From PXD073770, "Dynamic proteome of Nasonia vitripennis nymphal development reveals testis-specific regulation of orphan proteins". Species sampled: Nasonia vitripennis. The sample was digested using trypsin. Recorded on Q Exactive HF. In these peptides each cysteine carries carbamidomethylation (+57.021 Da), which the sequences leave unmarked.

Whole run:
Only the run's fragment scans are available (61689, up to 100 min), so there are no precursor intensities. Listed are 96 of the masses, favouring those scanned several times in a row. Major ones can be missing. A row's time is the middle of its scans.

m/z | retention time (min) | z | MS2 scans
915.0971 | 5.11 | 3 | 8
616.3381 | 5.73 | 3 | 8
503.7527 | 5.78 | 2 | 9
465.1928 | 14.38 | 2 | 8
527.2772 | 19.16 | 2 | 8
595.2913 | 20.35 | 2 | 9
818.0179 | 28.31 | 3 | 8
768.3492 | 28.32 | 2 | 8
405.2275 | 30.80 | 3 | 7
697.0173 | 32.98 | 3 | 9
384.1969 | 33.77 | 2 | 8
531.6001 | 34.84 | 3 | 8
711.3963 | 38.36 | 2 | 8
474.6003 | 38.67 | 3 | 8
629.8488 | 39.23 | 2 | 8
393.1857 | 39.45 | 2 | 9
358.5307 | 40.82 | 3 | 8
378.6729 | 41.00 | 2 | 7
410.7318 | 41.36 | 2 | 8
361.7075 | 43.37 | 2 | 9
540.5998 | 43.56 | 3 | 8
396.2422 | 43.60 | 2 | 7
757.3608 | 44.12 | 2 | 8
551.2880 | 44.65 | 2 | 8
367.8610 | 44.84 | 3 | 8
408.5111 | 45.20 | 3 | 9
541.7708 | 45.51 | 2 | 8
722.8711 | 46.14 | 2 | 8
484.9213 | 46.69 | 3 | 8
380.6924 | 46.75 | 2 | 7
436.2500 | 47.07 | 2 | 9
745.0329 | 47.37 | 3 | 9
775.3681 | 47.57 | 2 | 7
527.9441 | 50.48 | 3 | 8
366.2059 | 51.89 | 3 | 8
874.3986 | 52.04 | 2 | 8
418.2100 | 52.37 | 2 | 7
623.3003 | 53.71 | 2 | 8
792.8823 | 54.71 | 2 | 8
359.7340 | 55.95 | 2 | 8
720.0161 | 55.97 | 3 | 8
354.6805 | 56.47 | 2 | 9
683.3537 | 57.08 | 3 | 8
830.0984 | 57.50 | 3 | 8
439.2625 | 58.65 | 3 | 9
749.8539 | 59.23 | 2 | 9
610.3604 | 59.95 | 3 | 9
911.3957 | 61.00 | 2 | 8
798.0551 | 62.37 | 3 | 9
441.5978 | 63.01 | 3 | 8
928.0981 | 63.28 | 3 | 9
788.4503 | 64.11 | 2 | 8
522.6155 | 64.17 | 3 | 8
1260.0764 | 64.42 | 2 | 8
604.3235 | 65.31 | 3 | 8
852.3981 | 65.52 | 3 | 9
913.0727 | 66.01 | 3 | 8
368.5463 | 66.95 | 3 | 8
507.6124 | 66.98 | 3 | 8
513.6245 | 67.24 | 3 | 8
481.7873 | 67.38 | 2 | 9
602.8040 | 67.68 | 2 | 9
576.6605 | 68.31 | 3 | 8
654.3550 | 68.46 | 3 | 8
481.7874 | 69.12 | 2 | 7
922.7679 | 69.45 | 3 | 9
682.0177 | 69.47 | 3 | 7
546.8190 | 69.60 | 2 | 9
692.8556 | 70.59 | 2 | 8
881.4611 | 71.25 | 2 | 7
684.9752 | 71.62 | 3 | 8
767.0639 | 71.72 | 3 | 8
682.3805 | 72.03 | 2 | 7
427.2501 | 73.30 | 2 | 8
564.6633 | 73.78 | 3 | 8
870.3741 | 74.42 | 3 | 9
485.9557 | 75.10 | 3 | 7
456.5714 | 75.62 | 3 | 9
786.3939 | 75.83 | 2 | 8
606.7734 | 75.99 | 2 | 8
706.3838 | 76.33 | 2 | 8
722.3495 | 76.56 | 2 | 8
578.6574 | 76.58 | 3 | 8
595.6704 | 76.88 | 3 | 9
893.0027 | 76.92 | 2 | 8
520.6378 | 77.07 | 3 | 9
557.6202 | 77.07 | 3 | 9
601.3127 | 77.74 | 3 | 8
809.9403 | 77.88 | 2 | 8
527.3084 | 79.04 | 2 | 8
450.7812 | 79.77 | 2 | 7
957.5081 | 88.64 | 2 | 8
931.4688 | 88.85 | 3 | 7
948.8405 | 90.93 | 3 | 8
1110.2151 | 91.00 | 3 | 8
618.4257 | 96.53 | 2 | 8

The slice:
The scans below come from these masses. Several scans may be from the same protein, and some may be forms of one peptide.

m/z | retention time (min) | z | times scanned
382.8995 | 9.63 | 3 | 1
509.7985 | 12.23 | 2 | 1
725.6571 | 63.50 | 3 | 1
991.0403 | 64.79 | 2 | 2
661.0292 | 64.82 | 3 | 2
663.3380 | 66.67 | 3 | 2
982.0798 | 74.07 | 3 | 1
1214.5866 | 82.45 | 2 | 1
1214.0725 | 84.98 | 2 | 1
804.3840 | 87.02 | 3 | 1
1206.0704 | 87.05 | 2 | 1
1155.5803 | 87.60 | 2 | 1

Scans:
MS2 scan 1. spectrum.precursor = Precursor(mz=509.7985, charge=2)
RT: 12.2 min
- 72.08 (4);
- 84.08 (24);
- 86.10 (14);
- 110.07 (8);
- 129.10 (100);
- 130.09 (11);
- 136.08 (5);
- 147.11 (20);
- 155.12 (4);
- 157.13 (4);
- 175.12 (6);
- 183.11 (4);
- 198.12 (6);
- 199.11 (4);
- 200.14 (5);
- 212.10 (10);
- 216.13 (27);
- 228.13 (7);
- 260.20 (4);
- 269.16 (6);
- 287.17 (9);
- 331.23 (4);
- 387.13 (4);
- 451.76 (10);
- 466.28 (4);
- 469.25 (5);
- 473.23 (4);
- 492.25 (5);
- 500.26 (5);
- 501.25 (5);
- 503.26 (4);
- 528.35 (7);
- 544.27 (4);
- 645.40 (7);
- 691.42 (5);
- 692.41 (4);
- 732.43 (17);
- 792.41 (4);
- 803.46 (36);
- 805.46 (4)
Proposed peptide: SKASTAAAAIK
Probability correct: 0.99
Assigned peaks: [(147.11, "y1"), (260.20, "y2"), (331.23, "y3"), (645.40, "y7"), (732.43, "y8"), (803.46, "y9"), (466.28, "y10 2+"), (216.13, "b2"), (287.17, "b3"), (129.10, "y1-H2O"), (130.09, "y1-NH3"), (198.12, "b2-H2O"), (199.11, "b2-NH3"), (269.16, "b3-H2O"), (200.14, "int KA"), (84.08, "Imm-K-NH3"), (86.10, "Imm-L/I")]

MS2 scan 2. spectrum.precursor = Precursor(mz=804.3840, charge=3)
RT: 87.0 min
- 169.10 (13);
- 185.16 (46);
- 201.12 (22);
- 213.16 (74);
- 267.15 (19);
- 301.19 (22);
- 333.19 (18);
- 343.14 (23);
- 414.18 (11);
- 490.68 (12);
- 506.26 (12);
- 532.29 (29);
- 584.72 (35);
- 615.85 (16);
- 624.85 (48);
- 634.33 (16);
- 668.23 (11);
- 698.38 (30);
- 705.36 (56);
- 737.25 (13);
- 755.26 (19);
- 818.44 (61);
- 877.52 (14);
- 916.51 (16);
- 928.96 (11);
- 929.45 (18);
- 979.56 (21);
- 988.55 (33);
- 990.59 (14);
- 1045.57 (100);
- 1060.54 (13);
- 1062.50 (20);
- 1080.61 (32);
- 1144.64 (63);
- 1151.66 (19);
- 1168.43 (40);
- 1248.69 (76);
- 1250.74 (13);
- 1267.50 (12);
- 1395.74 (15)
Proposed peptide: TSCGDFSPMNAVVGGIIAQEVMK
Probability correct: 0.90
Assigned peaks: [(506.26, "y4"), (705.36, "y6"), (818.44, "y7"), (988.55, "y9"), (1045.57, "y10"), (1144.64, "y11"), (668.23, "b6"), (755.26, "b7"), (1168.43, "b11"), (1267.50, "b12"), (737.25, "b7-H2O"), (343.14, "int PMN"), (414.18, "int PMNA")]

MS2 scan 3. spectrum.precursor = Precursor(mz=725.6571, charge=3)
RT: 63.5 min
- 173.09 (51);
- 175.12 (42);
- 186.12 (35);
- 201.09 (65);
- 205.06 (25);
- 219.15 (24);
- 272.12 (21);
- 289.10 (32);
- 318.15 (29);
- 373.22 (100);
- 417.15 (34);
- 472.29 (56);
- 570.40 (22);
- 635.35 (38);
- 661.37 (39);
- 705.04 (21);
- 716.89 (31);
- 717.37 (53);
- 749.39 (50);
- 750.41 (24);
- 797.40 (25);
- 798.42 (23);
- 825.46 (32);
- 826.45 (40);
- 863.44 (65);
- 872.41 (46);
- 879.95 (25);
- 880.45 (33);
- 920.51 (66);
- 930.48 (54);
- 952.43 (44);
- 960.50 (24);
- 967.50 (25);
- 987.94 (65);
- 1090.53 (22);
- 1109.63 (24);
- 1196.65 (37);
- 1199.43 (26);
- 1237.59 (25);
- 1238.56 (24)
Proposed peptide: AEACCQQLSELNNYVPTR with a sodium ion in place of a proton (+21.982 Da); the site is not settled
Probability correct: 0.90
Assigned peaks: [(175.12, "y1"), (373.22, "y3"), (472.29, "y4"), (635.35, "y5"), (749.39, "y6"), (863.44, "y7"), (872.41, "y14 2+"), (952.43, "y15 2+"), (987.94, "y16 2+"), (201.09, "b2"), (272.12, "b3"), (1199.43, "b10"), (173.09, "a2"), (289.10, "int CQ"), (417.15, "int CQQ")]

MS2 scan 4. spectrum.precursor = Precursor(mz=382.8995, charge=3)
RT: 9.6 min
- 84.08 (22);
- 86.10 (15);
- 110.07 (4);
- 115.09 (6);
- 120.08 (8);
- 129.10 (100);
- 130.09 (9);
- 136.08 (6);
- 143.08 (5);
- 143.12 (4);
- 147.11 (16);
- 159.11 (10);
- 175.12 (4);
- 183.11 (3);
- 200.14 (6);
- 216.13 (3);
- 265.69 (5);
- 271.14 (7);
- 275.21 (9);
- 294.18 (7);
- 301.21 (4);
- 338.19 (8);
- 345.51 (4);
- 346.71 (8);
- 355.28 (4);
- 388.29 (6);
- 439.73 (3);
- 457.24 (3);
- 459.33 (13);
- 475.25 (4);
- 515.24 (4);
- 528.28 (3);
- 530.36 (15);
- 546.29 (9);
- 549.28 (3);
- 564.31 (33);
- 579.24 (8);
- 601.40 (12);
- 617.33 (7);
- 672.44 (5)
Against scan 1, the neutral mass is about 128.09 Da heavier. Shared peaks include scan 1's b2 and y1. Shifted by that mass: scan 1's y2 to 388.29 (y3 here), y3 to 459.33 (y4 here).
Proposed peptide: SKASTAAAAIKK
Probability correct: 0.99
Assigned peaks: [(147.11, "y1"), (275.21, "y2"), (388.29, "y3"), (459.33, "y4"), (530.36, "y5"), (265.69, "y5 2+"), (601.40, "y6"), (301.21, "y6 2+"), (672.44, "y7"), (216.13, "b2"), (475.25, "b5"), (546.29, "b6"), (617.33, "b7"), (129.10, "y1-H2O"), (130.09, "y1-NH3"), (457.24, "b5-H2O"), (528.28, "b6-H2O"), (84.08, "Imm-K-NH3"), (86.10, "Imm-L/I")]

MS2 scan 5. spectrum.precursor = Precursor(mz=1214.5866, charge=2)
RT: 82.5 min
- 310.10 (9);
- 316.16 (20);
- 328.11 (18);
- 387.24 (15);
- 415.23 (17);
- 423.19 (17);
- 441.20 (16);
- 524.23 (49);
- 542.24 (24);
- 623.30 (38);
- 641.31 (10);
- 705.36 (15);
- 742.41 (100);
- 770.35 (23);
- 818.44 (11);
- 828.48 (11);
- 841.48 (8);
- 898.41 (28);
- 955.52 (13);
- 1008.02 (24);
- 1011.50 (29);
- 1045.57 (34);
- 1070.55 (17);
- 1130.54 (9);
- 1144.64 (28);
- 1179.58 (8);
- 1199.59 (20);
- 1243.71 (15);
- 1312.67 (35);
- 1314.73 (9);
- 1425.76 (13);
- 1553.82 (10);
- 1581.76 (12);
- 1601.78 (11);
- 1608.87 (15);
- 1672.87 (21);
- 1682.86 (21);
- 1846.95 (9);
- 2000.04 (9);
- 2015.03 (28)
Proposed peptide: TSCGDFSPM[Oxidation]NAVVGGIIAQEVMK via the M+1 peak
Probability correct: 0.90
Assigned peaks: [(705.36, "y6"), (818.44, "y7"), (1045.57, "y10"), (1144.64, "y11"), (1243.71, "y12"), (1314.73, "y13"), (1672.87, "y16"), (1011.50, "y19 2+"), (1608.87, "y16-CH4SO"), (2015.03, "y20-CH4SO")]

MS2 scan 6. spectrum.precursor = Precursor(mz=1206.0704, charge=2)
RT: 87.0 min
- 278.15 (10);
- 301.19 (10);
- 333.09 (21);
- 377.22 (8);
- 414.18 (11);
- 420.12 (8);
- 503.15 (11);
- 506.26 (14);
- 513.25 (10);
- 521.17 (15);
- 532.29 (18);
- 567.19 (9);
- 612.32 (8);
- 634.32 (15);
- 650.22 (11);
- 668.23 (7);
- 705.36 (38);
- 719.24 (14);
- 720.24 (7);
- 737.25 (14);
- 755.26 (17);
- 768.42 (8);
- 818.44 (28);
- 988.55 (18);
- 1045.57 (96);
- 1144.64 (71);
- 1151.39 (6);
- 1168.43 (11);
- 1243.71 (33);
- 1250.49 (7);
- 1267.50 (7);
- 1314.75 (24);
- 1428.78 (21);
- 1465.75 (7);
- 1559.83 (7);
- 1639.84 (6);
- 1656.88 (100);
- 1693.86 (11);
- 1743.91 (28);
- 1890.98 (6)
Same neutral mass as scan 2, in a different charge state and at about the same time. Shared peaks include that scan's b11, b12, y4, y6, y7, y9, y10 and y11.
Proposed peptide: TSCGDFSPMNAVVGGIIAQEVMK
Probability correct: 0.99
Assigned peaks: [(278.15, "y2"), (377.22, "y3"), (506.26, "y4"), (634.32, "y5"), (705.36, "y6"), (818.44, "y7"), (988.55, "y9"), (1045.57, "y10"), (1144.64, "y11"), (1243.71, "y12"), (1314.75, "y13"), (1428.78, "y14"), (1559.83, "y15"), (1656.88, "y16"), (1743.91, "y17"), (1890.98, "y18"), (521.17, "b5"), (668.23, "b6"), (755.26, "b7"), (1168.43, "b11"), (1267.50, "b12"), (1639.84, "y16-NH3"), (503.15, "b5-H2O"), (650.22, "b6-H2O"), (737.25, "b7-H2O"), (1250.49, "b12-NH3"), (333.09, "int CGD"), (414.18, "int PMNA"), (420.12, "int SCGD"), (513.25, "int PMNAV")]

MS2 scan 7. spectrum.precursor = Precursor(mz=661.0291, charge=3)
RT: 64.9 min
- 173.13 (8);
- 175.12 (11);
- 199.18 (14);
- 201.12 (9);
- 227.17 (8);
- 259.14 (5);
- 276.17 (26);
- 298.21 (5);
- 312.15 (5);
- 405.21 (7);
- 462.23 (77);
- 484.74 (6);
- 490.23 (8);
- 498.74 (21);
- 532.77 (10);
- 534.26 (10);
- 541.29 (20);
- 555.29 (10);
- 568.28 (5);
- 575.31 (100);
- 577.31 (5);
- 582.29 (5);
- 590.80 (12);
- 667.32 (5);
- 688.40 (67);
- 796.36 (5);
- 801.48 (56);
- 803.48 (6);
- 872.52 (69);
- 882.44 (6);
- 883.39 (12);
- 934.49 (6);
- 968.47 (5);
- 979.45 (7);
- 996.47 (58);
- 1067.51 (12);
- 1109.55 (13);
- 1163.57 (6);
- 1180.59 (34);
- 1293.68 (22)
Proposed peptide: ISEITHSNNIALIIGETR
Probability correct: 0.99
Assigned peaks: [(175.12, "y1"), (276.17, "y2"), (405.21, "y3"), (462.23, "y4"), (575.31, "y5"), (688.40, "y6"), (801.48, "y7"), (872.52, "y8"), (934.49, "y17 2+"), (201.12, "b2"), (882.44, "b8"), (996.47, "b9"), (498.74, "b9 2+"), (1109.55, "b10"), (555.29, "b10 2+"), (1180.59, "b11"), (590.80, "b11 2+"), (1293.68, "b12"), (259.14, "y2-NH3"), (312.15, "b3-H2O"), (979.45, "b9-NH3"), (490.23, "b9-NH3 2+"), (1163.57, "b11-NH3"), (582.29, "b11-NH3 2+"), (173.13, "a2"), (968.47, "a9"), (199.18, "int LI-CO"), (227.17, "int LI"), (298.21, "int IAL")]

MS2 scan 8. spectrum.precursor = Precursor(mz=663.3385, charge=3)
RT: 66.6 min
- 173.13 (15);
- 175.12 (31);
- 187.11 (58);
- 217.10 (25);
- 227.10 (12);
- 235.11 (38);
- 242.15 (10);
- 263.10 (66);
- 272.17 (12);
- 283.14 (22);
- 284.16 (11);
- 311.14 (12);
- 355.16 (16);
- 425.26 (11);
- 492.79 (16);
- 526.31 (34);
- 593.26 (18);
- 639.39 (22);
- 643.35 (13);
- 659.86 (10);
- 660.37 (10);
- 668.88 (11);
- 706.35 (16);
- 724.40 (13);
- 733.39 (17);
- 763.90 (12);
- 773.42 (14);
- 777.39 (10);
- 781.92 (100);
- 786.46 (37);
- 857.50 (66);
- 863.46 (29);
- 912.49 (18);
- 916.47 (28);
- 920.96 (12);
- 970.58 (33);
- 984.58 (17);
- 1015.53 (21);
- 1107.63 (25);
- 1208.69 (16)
Proposed peptide: FDYPEQTHLAFITLHR
Probability correct: 0.99
Assigned peaks: [(175.12, "y1"), (425.26, "y3"), (526.31, "y4"), (639.39, "y5"), (786.46, "y6"), (857.50, "y7"), (970.58, "y8"), (1107.63, "y9"), (1208.69, "y10"), (668.88, "y11 2+"), (733.39, "y12 2+"), (781.92, "y13 2+"), (863.46, "y14 2+"), (920.96, "y15 2+"), (263.10, "b2"), (660.37, "y11-NH3 2+"), (724.40, "y12-H2O 2+"), (773.42, "y13-NH3 2+"), (593.26, "b10-NH3 2+"), (235.11, "a2"), (227.10, "int PE"), (355.16, "int PEQ"), (706.35, "int PEQTHL")]

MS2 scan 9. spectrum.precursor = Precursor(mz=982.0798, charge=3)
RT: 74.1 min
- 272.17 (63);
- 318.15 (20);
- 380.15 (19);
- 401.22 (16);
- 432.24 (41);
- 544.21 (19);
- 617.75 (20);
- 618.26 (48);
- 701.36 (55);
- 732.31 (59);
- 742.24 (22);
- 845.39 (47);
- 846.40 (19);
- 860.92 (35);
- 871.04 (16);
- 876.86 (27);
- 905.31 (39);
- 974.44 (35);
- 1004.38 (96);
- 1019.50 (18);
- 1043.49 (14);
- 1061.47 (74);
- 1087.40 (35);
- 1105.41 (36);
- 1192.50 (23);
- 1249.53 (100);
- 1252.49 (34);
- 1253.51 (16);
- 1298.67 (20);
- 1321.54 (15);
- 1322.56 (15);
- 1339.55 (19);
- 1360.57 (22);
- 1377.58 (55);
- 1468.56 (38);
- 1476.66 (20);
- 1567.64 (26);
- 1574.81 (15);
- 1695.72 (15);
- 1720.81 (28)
Proposed peptide: HGMEDGDYVTFSEVQGMSELNGCEPR
Probability correct: 0.99
Assigned peaks: [(272.17, "y2"), (401.22, "y3"), (618.26, "y5"), (732.31, "y6"), (845.39, "y7"), (974.44, "y8"), (1061.47, "y9"), (1192.50, "y10"), (1249.53, "y11"), (1377.58, "y12"), (1476.66, "y13"), (742.24, "b7"), (905.31, "b8"), (1004.38, "b9"), (1105.41, "b10"), (1252.49, "b11"), (1468.56, "b13"), (1567.64, "b14"), (1695.72, "b15"), (876.86, "b16 2+"), (544.21, "y4-NH3"), (1360.57, "y12-NH3"), (1087.40, "b10-H2O"), (617.75, "b11-H2O 2+")]

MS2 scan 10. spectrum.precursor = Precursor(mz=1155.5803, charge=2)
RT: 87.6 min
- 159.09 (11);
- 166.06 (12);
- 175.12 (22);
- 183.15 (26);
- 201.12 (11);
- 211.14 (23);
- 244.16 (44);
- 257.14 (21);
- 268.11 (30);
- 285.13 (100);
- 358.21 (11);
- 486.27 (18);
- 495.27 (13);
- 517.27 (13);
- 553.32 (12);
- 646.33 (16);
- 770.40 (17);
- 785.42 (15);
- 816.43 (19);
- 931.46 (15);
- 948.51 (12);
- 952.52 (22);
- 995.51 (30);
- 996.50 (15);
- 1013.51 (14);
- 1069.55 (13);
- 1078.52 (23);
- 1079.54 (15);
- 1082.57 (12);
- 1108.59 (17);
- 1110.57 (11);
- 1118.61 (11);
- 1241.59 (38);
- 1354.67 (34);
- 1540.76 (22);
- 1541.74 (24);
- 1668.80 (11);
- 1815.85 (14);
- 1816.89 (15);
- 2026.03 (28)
Proposed peptide: FHPIFQWLYFDAVECLPK
Probability correct: 0.99
Assigned peaks: [(244.16, "y2"), (517.27, "y4"), (646.33, "y5"), (816.43, "y7"), (931.46, "y8"), (1078.52, "y9"), (1241.59, "y10"), (1354.67, "y11"), (1540.76, "y12"), (1668.80, "y13"), (1815.85, "y14"), (2026.03, "y16"), (1013.51, "y16 2+"), (285.13, "b2"), (495.27, "b4"), (770.40, "b6"), (1069.55, "b8"), (257.14, "a2"), (183.15, "int PI-CO"), (211.14, "int PI"), (358.21, "int PIF"), (486.27, "int PIFQ"), (159.09, "Imm-W")]

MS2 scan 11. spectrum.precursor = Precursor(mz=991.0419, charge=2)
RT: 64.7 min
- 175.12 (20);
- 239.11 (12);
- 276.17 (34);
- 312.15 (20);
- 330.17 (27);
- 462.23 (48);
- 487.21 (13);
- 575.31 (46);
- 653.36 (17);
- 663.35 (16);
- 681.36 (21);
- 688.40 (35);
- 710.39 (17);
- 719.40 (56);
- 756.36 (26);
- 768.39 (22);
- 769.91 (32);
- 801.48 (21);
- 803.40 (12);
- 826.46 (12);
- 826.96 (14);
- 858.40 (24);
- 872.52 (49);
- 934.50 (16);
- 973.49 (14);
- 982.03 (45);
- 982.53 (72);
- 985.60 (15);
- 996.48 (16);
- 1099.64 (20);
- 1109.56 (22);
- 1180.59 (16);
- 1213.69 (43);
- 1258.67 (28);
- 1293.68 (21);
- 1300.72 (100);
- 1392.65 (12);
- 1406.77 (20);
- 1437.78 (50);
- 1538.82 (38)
Same neutral mass as scan 7, in a different charge state and at about the same time. Shared peaks include scan 7's y1, y2, y4, y5, y6, y7, y8 and y17 2+.
Proposed peptide: ISEITHSNNIALIIGETR
Probability correct: 0.99
Assigned peaks: [(175.12, "y1"), (276.17, "y2"), (462.23, "y4"), (575.31, "y5"), (688.40, "y6"), (801.48, "y7"), (872.52, "y8"), (985.60, "y9"), (1099.64, "y10"), (1213.69, "y11"), (1300.72, "y12"), (1437.78, "y13"), (719.40, "y13 2+"), (1538.82, "y14"), (769.91, "y14 2+"), (826.46, "y15 2+"), (934.50, "y17 2+"), (330.17, "b3"), (681.36, "b6"), (768.39, "b7"), (996.48, "b9"), (1109.56, "b10"), (1180.59, "b11"), (1293.68, "b12"), (1406.77, "b13"), (710.39, "y13-H2O 2+"), (312.15, "b3-H2O"), (663.35, "b6-H2O"), (653.36, "a6"), (982.03, "p-H2O 2+"), (982.53, "p-NH3 2+"), (239.11, "int TH"), (826.96, "y15 2+ iso1")]

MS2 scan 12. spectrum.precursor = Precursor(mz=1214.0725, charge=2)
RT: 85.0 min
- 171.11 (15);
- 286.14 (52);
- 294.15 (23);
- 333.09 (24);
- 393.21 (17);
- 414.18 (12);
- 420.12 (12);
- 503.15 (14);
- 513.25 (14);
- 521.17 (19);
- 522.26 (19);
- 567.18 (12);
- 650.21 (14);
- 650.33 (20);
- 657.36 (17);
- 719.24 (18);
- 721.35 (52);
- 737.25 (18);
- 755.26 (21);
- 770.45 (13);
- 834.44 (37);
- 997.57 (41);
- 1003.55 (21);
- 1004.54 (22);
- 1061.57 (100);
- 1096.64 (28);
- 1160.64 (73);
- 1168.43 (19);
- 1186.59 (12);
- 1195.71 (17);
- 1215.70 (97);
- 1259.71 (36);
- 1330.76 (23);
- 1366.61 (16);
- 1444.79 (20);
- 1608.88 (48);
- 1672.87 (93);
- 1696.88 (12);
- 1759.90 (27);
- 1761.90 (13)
Relative to scan 2, the neutral mass is about 16.00 Da heavier. The peaks in common include scan 2's b7 and b11. Moved by the same mass: that scan's y4 to 522.26, y6 to 721.35, y7 to 834.44, y9 to 1004.54, y10 to 1061.57.
Proposed peptide: TSCGDFSPMNAVVGGIIAQEVM[Oxidation]K
Probability correct: 0.99
Assigned peaks: [(294.15, "y2"), (393.21, "y3"), (522.26, "y4"), (650.33, "y5"), (721.35, "y6"), (834.44, "y7"), (1004.54, "y9"), (1061.57, "y10"), (1160.64, "y11"), (1259.71, "y12"), (1330.76, "y13"), (1444.79, "y14"), (1672.87, "y16"), (1759.90, "y17"), (521.17, "b5"), (755.26, "b7"), (1168.43, "b11"), (997.57, "y10-CH4SO"), (1096.64, "y11-CH4SO"), (657.36, "y13-NH3 2+"), (1608.88, "y16-CH4SO"), (503.15, "b5-H2O"), (737.25, "b7-H2O"), (171.11, "int AV"), (333.09, "int CGD"), (414.18, "int PMNA"), (420.12, "int SCGD"), (513.25, "int PMNAV")]

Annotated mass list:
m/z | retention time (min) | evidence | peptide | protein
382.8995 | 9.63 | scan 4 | SKASTAAAAIKK | E1 ubiquitin-activating enzyme (A0A7M7T829)
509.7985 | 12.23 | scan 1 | SKASTAAAAIK | E1 ubiquitin-activating enzyme (A0A7M7T829)
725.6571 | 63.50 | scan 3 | AEACCQQLSELNNYVPTR and a sodium ion in place of a proton (+21.982 Da), position not fixed by the fragments | E1 ubiquitin-activating enzyme (A0A7M7T829)
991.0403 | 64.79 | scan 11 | ISEITHSNNIALIIGETR | E1 ubiquitin-activating enzyme (A0A7M7T829)
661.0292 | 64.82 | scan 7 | ISEITHSNNIALIIGETR | E1 ubiquitin-activating enzyme (A0A7M7T829)
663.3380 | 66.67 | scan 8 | FDYPEQTHLAFITLHR | E1 ubiquitin-activating enzyme (A0A7M7T829)
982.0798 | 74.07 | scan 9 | HGMEDGDYVTFSEVQGMSELNGCEPR | E1 ubiquitin-activating enzyme (A0A7M7T829)
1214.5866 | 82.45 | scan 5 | TSCGDFSPM[Oxidation]NAVVGGIIAQEVMK via the M+1 peak | E1 ubiquitin-activating enzyme (A0A7M7T829)
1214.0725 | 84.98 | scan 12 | TSCGDFSPMNAVVGGIIAQEVM[Oxidation]K | E1 ubiquitin-activating enzyme (A0A7M7T829)
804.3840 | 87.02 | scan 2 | TSCGDFSPMNAVVGGIIAQEVMK | E1 ubiquitin-activating enzyme (A0A7M7T829)
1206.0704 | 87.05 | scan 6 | TSCGDFSPMNAVVGGIIAQEVMK | E1 ubiquitin-activating enzyme (A0A7M7T829)
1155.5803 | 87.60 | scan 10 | FHPIFQWLYFDAVECLPK | E1 ubiquitin-activating enzyme (A0A7M7T829)

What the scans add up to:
- Scans 1, 2, 3, 4, 5, 6, 7, 8, 9, 10, 11 and 12: 8 peptides of E1 ubiquitin-activating enzyme (A0A7M7T829). These scans cover residues 128-145, 175-192, 240-265, 323-338, 386-408, 414-431 and 523-534 of its 1050 residues.